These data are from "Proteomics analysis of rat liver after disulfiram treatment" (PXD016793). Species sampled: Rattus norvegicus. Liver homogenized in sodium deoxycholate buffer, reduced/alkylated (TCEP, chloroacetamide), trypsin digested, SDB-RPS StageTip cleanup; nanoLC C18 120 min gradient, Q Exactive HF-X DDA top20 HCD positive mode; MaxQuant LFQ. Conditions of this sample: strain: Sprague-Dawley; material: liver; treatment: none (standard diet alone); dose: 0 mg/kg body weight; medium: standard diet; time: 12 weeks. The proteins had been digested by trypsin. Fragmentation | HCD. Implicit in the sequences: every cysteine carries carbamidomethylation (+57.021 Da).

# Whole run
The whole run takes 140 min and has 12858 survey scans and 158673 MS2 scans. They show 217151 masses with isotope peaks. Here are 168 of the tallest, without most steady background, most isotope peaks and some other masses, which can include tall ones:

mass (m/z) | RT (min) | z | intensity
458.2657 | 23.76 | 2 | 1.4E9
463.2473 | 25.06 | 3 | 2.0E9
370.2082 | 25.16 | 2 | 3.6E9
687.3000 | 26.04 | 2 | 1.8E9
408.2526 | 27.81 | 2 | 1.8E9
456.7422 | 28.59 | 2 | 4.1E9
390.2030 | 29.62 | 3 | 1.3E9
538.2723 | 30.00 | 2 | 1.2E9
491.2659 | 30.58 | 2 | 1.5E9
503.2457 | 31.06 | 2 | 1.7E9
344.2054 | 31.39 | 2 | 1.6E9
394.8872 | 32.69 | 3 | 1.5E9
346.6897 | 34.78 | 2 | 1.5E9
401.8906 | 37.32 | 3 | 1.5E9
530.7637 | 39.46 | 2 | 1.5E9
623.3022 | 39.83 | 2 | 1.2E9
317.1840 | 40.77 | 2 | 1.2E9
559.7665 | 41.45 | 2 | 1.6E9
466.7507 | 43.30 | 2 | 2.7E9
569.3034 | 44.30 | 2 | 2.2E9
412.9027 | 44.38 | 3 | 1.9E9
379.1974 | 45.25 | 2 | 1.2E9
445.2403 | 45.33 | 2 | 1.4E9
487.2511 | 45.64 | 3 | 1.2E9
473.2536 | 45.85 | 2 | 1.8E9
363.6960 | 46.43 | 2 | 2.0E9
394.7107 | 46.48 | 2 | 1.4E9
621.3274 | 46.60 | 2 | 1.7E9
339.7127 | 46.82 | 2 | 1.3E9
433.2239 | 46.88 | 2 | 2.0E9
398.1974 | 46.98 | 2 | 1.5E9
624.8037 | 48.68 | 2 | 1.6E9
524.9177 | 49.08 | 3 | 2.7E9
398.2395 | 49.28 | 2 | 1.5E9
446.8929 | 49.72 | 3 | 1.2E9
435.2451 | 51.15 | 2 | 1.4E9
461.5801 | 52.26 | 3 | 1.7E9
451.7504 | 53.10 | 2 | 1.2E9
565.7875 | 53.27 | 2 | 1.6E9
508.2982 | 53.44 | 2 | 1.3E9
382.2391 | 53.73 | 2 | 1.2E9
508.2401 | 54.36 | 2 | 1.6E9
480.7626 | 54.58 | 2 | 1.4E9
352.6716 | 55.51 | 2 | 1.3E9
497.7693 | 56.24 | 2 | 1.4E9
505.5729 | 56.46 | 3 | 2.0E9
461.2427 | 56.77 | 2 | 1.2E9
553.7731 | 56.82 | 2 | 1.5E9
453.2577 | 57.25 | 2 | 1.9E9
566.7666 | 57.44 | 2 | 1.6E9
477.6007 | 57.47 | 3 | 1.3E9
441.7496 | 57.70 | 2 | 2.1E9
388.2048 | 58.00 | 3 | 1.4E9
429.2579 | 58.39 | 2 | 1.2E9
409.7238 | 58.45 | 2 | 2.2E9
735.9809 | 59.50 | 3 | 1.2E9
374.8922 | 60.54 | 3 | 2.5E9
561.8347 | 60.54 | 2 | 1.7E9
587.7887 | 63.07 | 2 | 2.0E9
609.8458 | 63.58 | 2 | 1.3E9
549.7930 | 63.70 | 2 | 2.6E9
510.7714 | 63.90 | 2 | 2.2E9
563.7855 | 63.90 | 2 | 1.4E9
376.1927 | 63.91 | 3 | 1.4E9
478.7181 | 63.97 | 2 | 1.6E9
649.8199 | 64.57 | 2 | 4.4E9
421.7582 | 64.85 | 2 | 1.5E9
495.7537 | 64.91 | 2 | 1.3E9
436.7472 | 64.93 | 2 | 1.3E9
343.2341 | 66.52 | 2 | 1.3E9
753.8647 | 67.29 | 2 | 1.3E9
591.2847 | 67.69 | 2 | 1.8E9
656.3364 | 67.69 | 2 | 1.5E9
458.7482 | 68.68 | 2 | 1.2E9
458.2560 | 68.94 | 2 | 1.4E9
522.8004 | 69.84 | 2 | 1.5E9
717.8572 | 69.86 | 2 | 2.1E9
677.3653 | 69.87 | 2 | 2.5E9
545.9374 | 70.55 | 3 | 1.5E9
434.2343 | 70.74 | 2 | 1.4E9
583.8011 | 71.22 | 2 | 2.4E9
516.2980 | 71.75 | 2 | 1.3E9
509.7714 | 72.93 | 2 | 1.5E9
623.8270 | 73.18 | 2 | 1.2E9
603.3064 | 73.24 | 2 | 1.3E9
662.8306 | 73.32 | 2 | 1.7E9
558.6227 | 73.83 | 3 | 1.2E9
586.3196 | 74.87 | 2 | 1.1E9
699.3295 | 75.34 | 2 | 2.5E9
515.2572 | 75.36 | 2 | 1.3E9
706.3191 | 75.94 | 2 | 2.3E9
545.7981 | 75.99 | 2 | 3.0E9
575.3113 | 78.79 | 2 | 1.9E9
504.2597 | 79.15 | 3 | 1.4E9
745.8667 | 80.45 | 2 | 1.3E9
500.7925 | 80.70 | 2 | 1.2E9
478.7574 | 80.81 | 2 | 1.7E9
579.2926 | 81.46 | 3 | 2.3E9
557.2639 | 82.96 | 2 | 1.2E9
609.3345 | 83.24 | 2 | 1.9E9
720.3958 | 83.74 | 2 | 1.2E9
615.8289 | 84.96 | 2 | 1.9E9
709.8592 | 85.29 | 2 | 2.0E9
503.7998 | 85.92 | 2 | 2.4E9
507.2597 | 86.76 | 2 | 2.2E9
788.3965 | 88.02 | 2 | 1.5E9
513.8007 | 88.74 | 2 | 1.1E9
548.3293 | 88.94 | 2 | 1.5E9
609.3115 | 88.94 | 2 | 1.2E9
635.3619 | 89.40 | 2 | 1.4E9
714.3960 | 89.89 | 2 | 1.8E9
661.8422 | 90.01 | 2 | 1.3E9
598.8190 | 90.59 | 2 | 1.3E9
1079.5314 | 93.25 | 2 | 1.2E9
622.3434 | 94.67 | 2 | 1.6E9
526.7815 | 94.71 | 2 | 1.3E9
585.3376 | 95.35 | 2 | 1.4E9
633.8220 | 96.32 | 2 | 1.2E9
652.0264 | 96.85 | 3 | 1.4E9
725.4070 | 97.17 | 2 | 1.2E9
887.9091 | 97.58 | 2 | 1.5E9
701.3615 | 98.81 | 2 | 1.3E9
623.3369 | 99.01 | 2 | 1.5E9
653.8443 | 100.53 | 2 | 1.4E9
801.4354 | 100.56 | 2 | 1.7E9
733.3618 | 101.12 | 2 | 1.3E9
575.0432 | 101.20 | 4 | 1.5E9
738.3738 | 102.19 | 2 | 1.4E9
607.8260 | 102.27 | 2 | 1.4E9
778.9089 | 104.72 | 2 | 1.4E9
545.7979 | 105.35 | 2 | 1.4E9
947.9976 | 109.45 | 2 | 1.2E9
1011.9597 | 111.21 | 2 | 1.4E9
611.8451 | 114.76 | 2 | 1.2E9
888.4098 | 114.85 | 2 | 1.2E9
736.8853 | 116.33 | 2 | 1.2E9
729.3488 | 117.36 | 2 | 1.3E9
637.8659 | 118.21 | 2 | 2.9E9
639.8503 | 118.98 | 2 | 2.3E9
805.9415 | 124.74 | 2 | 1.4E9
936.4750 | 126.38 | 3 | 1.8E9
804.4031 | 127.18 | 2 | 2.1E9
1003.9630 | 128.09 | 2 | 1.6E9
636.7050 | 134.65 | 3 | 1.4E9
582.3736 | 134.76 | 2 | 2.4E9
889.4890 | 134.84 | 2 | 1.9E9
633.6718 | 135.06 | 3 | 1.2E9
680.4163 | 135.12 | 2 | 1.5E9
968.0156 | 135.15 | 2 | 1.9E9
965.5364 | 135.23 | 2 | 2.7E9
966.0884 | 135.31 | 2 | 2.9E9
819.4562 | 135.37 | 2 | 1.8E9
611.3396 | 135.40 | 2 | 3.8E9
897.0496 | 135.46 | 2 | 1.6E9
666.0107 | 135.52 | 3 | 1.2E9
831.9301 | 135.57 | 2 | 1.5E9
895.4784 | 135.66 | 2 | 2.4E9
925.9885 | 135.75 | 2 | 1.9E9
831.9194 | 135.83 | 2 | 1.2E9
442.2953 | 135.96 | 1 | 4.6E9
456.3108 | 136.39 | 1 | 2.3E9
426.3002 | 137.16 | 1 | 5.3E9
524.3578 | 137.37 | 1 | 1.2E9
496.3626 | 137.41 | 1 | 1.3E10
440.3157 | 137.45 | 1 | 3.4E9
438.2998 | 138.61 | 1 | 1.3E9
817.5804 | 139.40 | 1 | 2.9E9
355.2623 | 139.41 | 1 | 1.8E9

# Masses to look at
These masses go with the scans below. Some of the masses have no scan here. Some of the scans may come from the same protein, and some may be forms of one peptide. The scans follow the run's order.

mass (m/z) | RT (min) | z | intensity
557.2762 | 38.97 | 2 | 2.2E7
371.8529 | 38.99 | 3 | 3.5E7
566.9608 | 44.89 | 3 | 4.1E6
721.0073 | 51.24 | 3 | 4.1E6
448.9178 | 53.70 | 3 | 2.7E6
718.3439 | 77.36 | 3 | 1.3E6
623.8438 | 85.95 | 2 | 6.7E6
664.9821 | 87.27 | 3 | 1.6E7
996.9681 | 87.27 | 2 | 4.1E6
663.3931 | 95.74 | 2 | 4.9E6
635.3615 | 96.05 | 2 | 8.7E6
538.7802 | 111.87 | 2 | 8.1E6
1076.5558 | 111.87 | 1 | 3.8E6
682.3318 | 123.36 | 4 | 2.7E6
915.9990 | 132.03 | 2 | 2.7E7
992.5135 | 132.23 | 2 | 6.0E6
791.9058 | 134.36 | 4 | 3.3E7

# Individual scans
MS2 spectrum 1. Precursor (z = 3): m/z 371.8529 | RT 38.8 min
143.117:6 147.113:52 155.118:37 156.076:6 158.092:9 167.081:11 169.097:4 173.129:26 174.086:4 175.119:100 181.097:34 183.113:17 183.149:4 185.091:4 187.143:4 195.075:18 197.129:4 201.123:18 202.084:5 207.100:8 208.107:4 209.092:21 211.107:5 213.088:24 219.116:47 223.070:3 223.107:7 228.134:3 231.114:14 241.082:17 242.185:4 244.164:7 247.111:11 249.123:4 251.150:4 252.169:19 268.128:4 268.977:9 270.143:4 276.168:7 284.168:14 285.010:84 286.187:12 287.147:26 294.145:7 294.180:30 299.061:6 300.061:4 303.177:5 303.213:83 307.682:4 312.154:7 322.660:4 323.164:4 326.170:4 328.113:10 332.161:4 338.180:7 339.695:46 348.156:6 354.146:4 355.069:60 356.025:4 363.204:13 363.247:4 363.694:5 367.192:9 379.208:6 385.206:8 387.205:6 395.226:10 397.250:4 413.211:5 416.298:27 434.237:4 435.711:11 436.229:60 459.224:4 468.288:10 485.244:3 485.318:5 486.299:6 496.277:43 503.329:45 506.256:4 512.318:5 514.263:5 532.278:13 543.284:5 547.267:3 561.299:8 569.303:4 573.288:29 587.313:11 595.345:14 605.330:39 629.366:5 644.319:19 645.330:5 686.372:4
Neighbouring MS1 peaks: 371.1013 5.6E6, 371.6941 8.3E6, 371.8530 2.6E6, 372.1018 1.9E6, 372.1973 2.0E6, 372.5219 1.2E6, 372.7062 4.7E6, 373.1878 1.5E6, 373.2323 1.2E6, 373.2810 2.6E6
Rank 1: EPNSLHGGFR
Confidence in the match: very strong, 99%
Not ruled out: none
Source protein: Galactose mutarotase (Galm, Q66HG4)
Annotated peaks: y1-NH3 = 158.09, y1 = 175.12, b2-H2O = 209.09, y5²⁺ = 287.15, y3 = 379.21, y7²⁺ = 387.21, y8-NH3²⁺ = 435.71, y4 = 436.23, y5 = 573.29, y6 = 686.37

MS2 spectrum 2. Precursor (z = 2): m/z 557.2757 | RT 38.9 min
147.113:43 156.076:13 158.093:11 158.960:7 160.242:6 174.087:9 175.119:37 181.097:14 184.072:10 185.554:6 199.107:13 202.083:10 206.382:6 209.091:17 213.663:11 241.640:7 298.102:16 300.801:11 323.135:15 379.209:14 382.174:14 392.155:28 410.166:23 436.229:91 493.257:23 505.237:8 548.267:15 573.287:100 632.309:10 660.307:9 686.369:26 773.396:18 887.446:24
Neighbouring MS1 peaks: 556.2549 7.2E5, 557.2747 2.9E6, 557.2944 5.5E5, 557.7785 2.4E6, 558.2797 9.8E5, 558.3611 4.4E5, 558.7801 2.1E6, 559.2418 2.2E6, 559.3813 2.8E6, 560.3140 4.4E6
Same neutral mass as scan 1, in a different charge state and at about the same time. Shared peaks include scan 1's y1, y3, y4, y5 and y6.
Rank 1: EPNSLHGGFR
Confidence in the match: very strong, 99%
Not ruled out: none
Source protein: Galactose mutarotase (Galm, Q66HG4)
Annotated peaks: y1-NH3 = 158.09, internal-NS-CO = 174.09, y1 = 175.12, internal-NS-H2O = 184.07, a2 = 199.11, internal-NS = 202.08, b2-H2O = 209.09, b3-H2O = 323.14, y3 = 379.21, b4-H2O = 410.17, y4 = 436.23, parent-H2O²⁺ = 548.27, y5 = 573.29, b6-H2O = 660.31, y6 = 686.37, y7 = 773.40, y8 = 887.45

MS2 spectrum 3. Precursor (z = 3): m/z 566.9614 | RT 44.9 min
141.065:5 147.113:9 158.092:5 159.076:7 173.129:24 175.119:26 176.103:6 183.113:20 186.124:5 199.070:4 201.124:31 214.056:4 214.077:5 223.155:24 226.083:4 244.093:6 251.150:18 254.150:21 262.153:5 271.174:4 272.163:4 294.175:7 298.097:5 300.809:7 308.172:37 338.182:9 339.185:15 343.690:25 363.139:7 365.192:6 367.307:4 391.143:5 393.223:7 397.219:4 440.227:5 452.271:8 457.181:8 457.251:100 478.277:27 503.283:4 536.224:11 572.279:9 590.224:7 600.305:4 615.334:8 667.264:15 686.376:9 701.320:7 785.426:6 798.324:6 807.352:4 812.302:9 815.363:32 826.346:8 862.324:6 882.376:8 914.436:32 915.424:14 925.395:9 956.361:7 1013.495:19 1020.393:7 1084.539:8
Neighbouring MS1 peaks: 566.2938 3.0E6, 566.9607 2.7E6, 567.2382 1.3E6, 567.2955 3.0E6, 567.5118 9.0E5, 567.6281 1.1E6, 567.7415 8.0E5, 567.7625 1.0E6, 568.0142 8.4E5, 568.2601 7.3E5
Rank 1: HIINHAVVNEDPNAR
Confidence in the match: very strong, 99%
Not ruled out: none
Source protein: Kinesin family member 13B (Kif13b, A0ABK0LK29)
Annotated peaks: y1-NH3 = 158.09, y1 = 175.12, a2 = 223.16, internal-NE-H2O = 226.08, internal-NE = 244.09, b2 = 251.15, b5²⁺ = 308.17, b6²⁺ = 343.69, internal-INH = 365.19, b7²⁺ = 393.22, y4-NH3 = 440.23, y4 = 457.25, b4 = 478.28, y5 = 572.28, b5 = 615.33, b6 = 686.38, y6 = 701.32, y7 = 815.36, y8 = 914.44, y9 = 1013.50, y10 = 1084.54

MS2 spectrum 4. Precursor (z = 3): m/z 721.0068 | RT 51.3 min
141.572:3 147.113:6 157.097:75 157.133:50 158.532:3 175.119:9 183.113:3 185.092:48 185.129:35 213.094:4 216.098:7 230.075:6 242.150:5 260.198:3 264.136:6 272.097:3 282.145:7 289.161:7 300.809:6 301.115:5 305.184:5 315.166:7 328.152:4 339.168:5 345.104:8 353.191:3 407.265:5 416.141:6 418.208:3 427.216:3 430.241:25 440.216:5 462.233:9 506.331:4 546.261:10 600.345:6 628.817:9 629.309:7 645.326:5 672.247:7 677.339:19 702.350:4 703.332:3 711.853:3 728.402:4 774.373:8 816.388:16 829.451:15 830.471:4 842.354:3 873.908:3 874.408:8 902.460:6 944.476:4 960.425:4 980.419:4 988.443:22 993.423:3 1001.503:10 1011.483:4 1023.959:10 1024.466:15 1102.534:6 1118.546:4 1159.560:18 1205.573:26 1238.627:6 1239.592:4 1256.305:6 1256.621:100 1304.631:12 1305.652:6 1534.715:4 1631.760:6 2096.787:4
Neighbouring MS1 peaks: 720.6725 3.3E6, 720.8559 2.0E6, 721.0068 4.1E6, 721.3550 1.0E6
Rank 1: IAGGDDPTEVSSEKEVQENR as its M+1 isotope
Confidence in the match: very strong, 99%
Not ruled out: none
Source protein: Kinesin family member 13B (Kif13b, A0ABK0LK29)
Annotated peaks: a2 = 157.13, y1 = 175.12, b2 = 185.13, internal-GGD = 230.08, b3 = 242.15, y2 = 289.16, internal-AGGD = 301.12, internal-PTE = 328.15, internal-GGDD = 345.10, y3 = 418.21, internal-PTEV = 427.22, y4 = 546.26, y5 = 645.33, y6 = 774.37, y14²⁺ = 816.39, y15²⁺ = 873.91, y15²⁺ isotope = 874.41, y7 = 902.46, y18²⁺ = 988.44, y19²⁺ = 1023.96, b11-H2O = 1024.47, y9 = 1118.55, y10 = 1205.57, y11 = 1304.63, y13 = 1534.72, y14 = 1631.76

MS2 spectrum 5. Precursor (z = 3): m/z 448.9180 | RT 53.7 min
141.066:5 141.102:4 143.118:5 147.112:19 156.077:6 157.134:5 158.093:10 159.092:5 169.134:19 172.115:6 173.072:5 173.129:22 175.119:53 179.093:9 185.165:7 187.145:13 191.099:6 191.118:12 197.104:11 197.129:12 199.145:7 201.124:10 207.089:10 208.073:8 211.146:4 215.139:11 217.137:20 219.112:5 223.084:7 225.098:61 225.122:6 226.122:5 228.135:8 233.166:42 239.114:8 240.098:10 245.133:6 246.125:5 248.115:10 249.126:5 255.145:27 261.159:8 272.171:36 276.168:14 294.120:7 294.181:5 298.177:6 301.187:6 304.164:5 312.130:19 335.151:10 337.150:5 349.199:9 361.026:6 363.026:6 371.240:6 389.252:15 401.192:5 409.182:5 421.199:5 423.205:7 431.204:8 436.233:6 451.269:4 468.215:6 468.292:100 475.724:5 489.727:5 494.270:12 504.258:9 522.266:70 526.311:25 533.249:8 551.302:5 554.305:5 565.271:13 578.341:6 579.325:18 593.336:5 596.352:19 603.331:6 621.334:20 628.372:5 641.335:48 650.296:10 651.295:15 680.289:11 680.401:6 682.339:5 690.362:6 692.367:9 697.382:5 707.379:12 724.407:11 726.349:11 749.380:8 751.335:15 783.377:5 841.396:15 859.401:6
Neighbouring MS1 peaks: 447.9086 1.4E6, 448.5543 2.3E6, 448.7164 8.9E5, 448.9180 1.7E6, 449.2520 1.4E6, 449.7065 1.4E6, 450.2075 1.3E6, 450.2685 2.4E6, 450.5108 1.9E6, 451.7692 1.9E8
Rank 1: HSSPLVQQPVPR
Confidence in the match: very strong, 99%
Not ruled out: none
Source protein: Kinesin family member 13B (Kif13b, A0ABK0LK29)
Annotated peaks: y1-NH3 = 158.09, internal-PV-CO = 169.13, y1 = 175.12, a2 = 197.10, internal-PV = 197.13, b2-H2O = 207.09, internal-PL = 211.15, b2 = 225.10, internal-VQ = 228.14, y2-NH3 = 255.15, y2 = 272.17, b3-H2O = 294.12, internal-PVP = 294.18, internal-SPL = 298.18, b3 = 312.13, y3 = 371.24, b4 = 409.18, y4-NH3 = 451.27, y4 = 468.29, a5 = 494.27, b5-H2O = 504.26, b5 = 522.27, y5-NH3 = 579.33, a6 = 593.34, y5 = 596.35, b6 = 621.33, y6-NH3 = 707.38, y6 = 724.41

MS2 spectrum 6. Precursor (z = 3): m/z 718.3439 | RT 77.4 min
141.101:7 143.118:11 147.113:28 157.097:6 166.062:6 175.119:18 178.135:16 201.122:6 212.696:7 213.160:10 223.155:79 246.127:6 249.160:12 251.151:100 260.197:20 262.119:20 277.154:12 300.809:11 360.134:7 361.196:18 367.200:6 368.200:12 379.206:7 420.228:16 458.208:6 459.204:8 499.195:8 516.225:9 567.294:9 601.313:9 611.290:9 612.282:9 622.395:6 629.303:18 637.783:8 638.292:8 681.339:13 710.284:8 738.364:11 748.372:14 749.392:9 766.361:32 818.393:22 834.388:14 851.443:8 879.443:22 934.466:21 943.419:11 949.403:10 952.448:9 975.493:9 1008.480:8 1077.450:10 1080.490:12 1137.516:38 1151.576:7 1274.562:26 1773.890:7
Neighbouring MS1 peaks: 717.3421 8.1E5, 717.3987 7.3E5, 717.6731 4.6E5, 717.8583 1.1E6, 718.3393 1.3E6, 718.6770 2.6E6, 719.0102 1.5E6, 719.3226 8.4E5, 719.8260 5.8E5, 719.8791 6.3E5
Rank 1: HLQSYHIHGFDHNFCLK
Confidence in the match: very strong, 99%
Not ruled out: none
Source protein: Galactose mutarotase (Galm, Q66HG4)
Annotated peaks: y1 = 147.11, a2 = 223.16, b2 = 251.15, y2 = 260.20, internal-NF = 262.12, b3-H2O = 361.20, b3 = 379.21, y3 = 420.23, y7-H2O²⁺ = 458.21, y4 = 567.29, b5-H2O = 611.29, b5-NH3 = 612.28, b5 = 629.30, y10²⁺ = 637.78, y5 = 681.34, a6 = 738.36, b6 = 766.36, y6 = 818.39, b7 = 879.44, y15-NH3²⁺ = 943.42, y16²⁺ = 1008.48, y8 = 1080.49, y9 = 1137.52, y10 = 1274.56

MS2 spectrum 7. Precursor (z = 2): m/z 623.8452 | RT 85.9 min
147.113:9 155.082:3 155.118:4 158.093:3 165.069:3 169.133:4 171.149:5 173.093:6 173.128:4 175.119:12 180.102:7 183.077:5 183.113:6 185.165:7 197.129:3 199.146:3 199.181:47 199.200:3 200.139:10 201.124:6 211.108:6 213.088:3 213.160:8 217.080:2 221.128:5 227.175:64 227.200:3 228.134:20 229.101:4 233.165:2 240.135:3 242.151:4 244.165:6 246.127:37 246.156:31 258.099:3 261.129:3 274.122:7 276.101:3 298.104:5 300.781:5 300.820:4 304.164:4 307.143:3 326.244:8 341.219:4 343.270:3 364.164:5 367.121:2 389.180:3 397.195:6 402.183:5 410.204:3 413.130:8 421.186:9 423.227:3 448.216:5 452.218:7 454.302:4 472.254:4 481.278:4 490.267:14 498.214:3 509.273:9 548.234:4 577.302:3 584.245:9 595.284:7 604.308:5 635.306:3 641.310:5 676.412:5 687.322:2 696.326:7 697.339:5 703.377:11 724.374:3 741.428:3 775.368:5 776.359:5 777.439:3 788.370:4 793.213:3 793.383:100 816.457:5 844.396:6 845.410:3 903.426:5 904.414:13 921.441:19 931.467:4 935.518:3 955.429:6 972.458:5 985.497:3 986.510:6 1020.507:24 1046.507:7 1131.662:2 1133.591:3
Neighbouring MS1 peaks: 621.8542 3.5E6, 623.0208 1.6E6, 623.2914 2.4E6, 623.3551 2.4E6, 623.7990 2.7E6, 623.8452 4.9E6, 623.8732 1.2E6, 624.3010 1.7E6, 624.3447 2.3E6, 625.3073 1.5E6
Rank 1: ILVQPTFSDAR
Confidence in the match: very strong, 99%
Not ruled out: none
Source protein: Kinesin family member 13B (Kif13b, A0ABK0LK29)
Annotated peaks: y1-NH3 = 158.09, y1 = 175.12, internal-LV-CO = 185.17, a2 = 199.18, internal-VQ-CO = 200.14, internal-LV = 213.16, b2 = 227.18, internal-VQ = 228.13, y2 = 246.16, b3 = 326.24, internal-LVQ = 341.22, y7²⁺ = 397.20, y4 = 448.22, y8-H2O²⁺ = 452.22, b4 = 454.30, internal-PTFSD = 548.23, y5 = 595.28, y6 = 696.33, y7-H2O = 775.37, y7-NH3 = 776.36, y7 = 793.38, y8-H2O = 903.43, y8-NH3 = 904.41, y8 = 921.44, y9 = 1020.51, y10 = 1133.59

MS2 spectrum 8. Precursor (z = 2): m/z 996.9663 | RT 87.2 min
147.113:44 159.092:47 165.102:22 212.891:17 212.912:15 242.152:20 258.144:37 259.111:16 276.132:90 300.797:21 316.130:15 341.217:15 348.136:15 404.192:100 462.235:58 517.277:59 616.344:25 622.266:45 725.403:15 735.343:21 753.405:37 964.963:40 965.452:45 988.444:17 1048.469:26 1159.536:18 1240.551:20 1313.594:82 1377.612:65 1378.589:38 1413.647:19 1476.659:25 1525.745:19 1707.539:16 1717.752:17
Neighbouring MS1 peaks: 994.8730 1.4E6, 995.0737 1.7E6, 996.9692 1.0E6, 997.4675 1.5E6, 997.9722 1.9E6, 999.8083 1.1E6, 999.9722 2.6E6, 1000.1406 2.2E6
Rank 1: FQQLVHQM[Oxidation]TELCWEK
Confidence in the match: very strong, 99%
Not ruled out: none
Source protein: Mitochondrial import inner membrane translocase subunit Tim8 A (Timm8a, Q9WVA1)
Annotated peaks: y1 = 147.11, Imm-W = 159.09, internal-QL = 242.15, y2-H2O = 258.14, b2-NH3 = 259.11, b2 = 276.13, internal-WE = 316.13, internal-QLV = 341.22, b3 = 404.19, y3 = 462.24, b4 = 517.28, b5 = 616.34, y4 = 622.27, y5 = 735.34, b6 = 753.41, y10-CH4SO = 1313.59, y11 = 1476.66, y12-CH4SO = 1525.75

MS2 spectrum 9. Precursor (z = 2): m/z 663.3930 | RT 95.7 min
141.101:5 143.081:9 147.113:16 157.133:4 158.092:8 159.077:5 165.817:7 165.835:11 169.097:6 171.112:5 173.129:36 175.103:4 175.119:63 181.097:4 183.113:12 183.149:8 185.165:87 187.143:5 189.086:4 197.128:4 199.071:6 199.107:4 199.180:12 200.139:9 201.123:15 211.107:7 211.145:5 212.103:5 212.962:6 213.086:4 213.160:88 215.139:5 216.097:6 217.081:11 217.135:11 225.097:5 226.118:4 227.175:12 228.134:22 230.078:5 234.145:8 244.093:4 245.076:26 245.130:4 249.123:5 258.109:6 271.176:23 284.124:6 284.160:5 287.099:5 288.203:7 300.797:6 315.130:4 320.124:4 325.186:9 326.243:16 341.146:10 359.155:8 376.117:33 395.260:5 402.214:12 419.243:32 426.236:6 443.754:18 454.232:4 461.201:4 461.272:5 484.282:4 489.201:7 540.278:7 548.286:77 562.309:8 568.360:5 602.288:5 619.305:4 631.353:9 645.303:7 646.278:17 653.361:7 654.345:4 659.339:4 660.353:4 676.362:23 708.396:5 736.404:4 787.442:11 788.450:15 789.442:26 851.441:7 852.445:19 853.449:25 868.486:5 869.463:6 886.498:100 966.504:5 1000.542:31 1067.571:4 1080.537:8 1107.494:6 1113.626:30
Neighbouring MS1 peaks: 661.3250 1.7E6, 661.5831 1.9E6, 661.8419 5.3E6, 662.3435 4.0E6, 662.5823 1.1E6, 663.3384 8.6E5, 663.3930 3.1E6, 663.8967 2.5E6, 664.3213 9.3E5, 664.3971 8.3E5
Rank 1: VILNPINTNLSK
Confidence in the match: very strong, 99%
Not ruled out: none
Source protein: Kinesin family member 13B (Kif13b, A0ABK0LK29)
Annotated peaks: y1 = 147.11, a2 = 185.17, b2 = 213.16, y2 = 234.15, internal-LNP = 325.19, b3 = 326.24, internal-PINT = 426.24, y8²⁺ = 443.75, y4 = 461.27, internal-PINTN = 540.28, internal-PINTNL = 653.36, y6-NH3 = 659.34, y6 = 676.36, y7 = 789.44, y8-H2O = 868.49, y8 = 886.50, y9 = 1000.54, y10 = 1113.63

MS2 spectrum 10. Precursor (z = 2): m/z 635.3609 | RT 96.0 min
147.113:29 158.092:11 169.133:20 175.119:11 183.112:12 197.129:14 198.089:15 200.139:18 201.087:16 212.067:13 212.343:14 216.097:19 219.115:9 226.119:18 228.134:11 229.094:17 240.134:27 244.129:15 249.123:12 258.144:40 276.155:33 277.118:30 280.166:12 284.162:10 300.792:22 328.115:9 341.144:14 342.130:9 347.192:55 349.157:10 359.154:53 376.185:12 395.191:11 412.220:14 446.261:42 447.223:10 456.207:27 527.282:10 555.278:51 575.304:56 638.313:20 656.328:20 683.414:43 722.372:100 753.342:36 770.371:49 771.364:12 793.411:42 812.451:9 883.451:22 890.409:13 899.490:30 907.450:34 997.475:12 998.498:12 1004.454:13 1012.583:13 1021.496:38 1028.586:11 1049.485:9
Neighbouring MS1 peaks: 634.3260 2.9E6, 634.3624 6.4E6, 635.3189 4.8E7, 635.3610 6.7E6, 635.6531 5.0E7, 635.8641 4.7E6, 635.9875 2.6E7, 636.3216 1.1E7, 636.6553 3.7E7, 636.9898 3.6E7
Rank 1: GSLLSEPAIQVR
Confidence in the match: strong, 85%
Not ruled out: other [very weak, 15%]
Source protein: Kinesin family member 13B (Kif13b, A0ABK0LK29)
Annotated peaks: y1-NH3 = 158.09, y1 = 175.12, b3-H2O = 240.13, b3 = 258.14, y6 = 683.41, y7 = 812.45, y8 = 899.49, y9 = 1012.58
Likely co-fragmented peptide: KDDPVTNLNNAFEVAEK (3+, m/z 635.32): y1 = 147.11, b2 = 244.13, y2 = 276.16, y3 = 347.19, b3 = 359.15, y4 = 446.26, b4 = 456.21, b5 = 555.28, y5 = 575.30, y6 = 722.37, y7 = 793.41, b8 = 883.45, y8 = 907.45, y9 = 1021.50

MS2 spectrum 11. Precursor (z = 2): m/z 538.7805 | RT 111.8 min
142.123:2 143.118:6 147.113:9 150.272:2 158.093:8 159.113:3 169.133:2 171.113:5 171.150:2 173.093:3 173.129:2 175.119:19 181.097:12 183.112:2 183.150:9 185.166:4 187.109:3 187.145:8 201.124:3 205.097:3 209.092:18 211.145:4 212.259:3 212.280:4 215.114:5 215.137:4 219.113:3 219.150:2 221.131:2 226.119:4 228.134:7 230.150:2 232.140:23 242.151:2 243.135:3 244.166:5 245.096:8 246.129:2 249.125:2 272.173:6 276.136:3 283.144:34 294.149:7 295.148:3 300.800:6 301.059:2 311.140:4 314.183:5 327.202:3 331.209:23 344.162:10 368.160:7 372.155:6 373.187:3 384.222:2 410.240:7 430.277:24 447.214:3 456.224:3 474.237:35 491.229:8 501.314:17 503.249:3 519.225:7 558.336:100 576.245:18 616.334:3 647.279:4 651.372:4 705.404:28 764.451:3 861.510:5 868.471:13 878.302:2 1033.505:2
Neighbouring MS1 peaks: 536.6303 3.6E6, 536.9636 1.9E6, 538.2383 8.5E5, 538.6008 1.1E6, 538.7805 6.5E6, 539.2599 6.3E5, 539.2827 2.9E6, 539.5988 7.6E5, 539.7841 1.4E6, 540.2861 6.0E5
Rank 1: [Gln->pyro-Glu]-QPYFGAVVGR
Confidence in the match: very strong, 99%
Not ruled out: none
Source protein: Galactose mutarotase (Galm, Q66HG4)
Annotated peaks: internal-AV-CO = 143.12, y1-NH3 = 158.09, internal-AV = 171.11, y1 = 175.12, a2 = 181.10, internal-FG = 205.10, b2 = 209.09, y2-NH3 = 215.11, internal-GAV = 228.13, y2 = 232.14, internal-FGA = 276.14, internal-YF-CO = 283.14, internal-YF = 311.14, y3-NH3 = 314.18, internal-GAVV = 327.20, y3 = 331.21, a3 = 344.16, internal-YFG = 368.16, b3 = 372.16, y4 = 430.28, a4 = 491.23, y5 = 501.31, b4 = 519.23, y6 = 558.34, b5 = 576.25, b6 = 647.28, y7 = 705.40, y8 = 868.47

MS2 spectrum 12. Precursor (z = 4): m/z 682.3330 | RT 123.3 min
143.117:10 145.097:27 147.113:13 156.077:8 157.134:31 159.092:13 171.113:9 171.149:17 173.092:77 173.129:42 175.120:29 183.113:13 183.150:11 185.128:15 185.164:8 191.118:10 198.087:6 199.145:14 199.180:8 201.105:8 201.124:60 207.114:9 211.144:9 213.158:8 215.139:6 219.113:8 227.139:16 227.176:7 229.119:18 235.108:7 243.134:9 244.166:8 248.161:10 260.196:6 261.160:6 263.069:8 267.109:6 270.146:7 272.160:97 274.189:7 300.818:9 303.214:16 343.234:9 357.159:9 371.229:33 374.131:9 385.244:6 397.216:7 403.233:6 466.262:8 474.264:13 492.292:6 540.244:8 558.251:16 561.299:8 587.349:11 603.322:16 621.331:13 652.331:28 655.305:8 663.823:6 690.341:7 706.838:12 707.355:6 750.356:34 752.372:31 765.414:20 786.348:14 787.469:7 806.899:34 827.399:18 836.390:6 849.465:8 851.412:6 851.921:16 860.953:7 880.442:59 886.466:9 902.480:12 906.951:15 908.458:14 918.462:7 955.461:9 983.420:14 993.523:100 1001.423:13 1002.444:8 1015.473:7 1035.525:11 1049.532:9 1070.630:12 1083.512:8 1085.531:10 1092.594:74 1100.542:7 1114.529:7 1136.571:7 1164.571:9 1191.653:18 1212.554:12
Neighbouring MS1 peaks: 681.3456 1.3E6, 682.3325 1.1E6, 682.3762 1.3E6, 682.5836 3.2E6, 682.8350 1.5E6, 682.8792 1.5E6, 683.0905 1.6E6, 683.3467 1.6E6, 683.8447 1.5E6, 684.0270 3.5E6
Rank 1: ALGSNDPMQSILSSLEQQHEEEKR
Confidence in the match: very strong, 99%
Not ruled out: none
Source protein: Kinesin family member 13B (Kif13b, A0ABK0LK29)
Annotated peaks: a2 = 157.13, y1 = 175.12, b2 = 185.13, y2 = 303.21, internal-PMQ = 357.16, internal-GSND = 374.13, b6-H2O = 540.24, b6 = 558.25, y4 = 561.30, b7 = 655.31, y5 = 690.34, y11²⁺ = 706.84, y12²⁺ = 750.36, b8 = 786.35, y13²⁺ = 806.90, y6 = 827.40, b23³⁺ = 851.41, y15²⁺ = 906.95, y7 = 955.46, b10-H2O = 983.42, b10 = 1001.42, y8 = 1083.51, b11 = 1114.53, y9 = 1212.55
Likely co-fragmented peptide: TAVVIDLGEAFTK (2+, m/z 682.38): y1 = 147.11, b2 = 173.09, y2 = 248.16, b3 = 272.16, b4 = 371.23, y4 = 466.26, y6 = 652.33, y7 = 765.41, y8 = 880.44, y9 = 993.52, y10 = 1092.59, y11 = 1191.65

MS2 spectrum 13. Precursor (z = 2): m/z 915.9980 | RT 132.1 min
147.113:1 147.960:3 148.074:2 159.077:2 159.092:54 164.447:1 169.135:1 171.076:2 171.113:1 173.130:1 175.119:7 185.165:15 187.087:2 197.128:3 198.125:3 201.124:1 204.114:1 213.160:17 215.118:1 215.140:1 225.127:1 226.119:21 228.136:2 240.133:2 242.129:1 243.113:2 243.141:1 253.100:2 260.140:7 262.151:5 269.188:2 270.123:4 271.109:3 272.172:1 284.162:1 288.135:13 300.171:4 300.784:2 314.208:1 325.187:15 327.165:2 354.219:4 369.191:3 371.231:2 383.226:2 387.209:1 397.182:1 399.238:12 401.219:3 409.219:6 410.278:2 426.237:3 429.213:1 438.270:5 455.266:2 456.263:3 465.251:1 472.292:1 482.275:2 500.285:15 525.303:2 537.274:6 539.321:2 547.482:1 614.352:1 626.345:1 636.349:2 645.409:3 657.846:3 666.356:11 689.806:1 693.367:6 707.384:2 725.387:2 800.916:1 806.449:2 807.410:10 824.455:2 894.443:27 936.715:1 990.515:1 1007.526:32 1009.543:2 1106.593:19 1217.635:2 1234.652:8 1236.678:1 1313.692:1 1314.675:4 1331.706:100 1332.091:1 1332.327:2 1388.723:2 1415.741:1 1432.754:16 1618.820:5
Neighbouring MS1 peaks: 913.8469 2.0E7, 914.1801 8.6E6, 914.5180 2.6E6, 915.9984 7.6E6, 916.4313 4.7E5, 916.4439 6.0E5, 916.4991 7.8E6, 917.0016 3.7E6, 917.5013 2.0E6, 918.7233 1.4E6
Rank 1: VLWTPQVLSNGVQFSR
Confidence in the match: very strong, 99%
Not ruled out: none
Source protein: Galactose mutarotase (Galm, Q66HG4)
Annotated peaks: Imm-W = 159.09, internal-LS-CO = 173.13, y1 = 175.12, a2 = 185.17, internal-PQ-CO = 198.13, internal-LS = 201.12, b2 = 213.16, internal-PQ = 226.12, internal-QV = 228.14, internal-WT-CO = 260.14, y2 = 262.15, internal-WT-H2O = 270.12, internal-WT = 288.14, internal-LW = 300.17, internal-PQV = 325.19, internal-TPQ = 327.17, b3 = 399.24, internal-LWT = 401.22, y3 = 409.22, internal-TPQV = 426.24, internal-PQVL = 438.27, a4 = 472.29, b4-H2O = 482.28, b4 = 500.29, internal-PQVLS = 525.30, y4 = 537.27, y5 = 636.35, y12-NH3²⁺ = 657.85, y12²⁺ = 666.36, y6 = 693.37, b6-H2O = 707.38, y14-H2O²⁺ = 800.92, b7-H2O = 806.45, y7 = 807.41, y8 = 894.44, y9 = 1007.53, y10 = 1106.59, y11-NH3 = 1217.64, y11 = 1234.65, y12-H2O = 1313.69, y12-NH3 = 1314.68, y12 = 1331.71, y13 = 1432.75, y14 = 1618.82

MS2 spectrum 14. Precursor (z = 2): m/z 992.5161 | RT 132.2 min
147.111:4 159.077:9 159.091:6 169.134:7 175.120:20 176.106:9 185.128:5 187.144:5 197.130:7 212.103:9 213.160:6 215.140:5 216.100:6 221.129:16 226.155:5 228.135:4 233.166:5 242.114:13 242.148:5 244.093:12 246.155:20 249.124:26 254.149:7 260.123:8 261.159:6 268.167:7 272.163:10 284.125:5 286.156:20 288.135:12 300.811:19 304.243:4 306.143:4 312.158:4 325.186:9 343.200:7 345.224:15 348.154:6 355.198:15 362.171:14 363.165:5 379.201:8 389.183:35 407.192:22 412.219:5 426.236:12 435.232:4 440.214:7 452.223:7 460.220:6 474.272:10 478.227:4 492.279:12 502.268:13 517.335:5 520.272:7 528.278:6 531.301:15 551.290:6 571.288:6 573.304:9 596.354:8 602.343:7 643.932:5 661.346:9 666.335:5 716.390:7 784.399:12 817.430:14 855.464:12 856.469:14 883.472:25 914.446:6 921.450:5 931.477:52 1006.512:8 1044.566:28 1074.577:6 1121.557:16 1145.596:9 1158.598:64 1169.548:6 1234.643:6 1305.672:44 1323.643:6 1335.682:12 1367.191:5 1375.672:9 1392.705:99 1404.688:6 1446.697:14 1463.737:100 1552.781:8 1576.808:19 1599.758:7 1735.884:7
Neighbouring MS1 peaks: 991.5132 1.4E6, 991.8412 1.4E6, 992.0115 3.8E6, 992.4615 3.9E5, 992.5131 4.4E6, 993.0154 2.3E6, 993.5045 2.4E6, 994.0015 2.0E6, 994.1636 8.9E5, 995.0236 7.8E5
Rank 1: VWVTYTLDGGELVVNYR
Confidence in the match: strong, 90%
Not ruled out: none
Source protein: Galactose mutarotase (Galm, Q66HG4)
Annotated peaks: Imm-W = 159.09, y1 = 175.12, b2 = 286.16, y3 = 452.22, y4 = 551.29, y9 = 1006.51, y10 = 1121.56, y11 = 1234.64, y12 = 1335.68

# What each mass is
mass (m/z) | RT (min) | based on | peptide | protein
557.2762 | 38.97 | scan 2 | EPNSLHGGFR | Galm
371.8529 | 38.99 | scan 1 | EPNSLHGGFR | Galm
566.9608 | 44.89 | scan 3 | HIINHAVVNEDPNAR | Kif13b
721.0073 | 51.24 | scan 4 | IAGGDDPTEVSSEKEVQENR as its M+1 isotope | Kif13b
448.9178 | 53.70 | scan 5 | HSSPLVQQPVPR | Kif13b
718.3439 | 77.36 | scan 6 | HLQSYHIHGFDHNFCLK | Galm
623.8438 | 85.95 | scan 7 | ILVQPTFSDAR | Kif13b
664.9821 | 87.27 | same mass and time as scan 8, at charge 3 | FQQLVHQM[Oxidation]TELCWEK | Timm8a
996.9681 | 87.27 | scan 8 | FQQLVHQM[Oxidation]TELCWEK | Timm8a
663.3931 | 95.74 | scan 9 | VILNPINTNLSK | Kif13b
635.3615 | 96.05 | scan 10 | GSLLSEPAIQVR | Kif13b
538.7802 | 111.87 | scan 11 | [Gln->pyro-Glu]-QPYFGAVVGR | Galm
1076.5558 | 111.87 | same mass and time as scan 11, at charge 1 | [Gln->pyro-Glu]-QPYFGAVVGR | Galm
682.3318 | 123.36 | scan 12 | ALGSNDPMQSILSSLEQQHEEEKR | Kif13b
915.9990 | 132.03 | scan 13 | VLWTPQVLSNGVQFSR | Galm
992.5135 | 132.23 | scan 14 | VWVTYTLDGGELVVNYR | Galm
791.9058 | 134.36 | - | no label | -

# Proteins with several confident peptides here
- Scans 1, 2, 6, 11, 13 and 14: 5 peptides of Galactose mutarotase (Galm, Q66HG4). These scans cover residues 69-78, 102-111, 116-131, 146-162 and 233-249 of its 342 residues.
- Scans 3, 4, 5, 7, 9, 10 and 12: 7 peptides of Kinesin family member 13B (Kif13b, A0ABK0LK29). These scans cover residues 109-120, 426-440, 674-697, 805-816, 922-941 and 1548-1570 of its 1917 residues.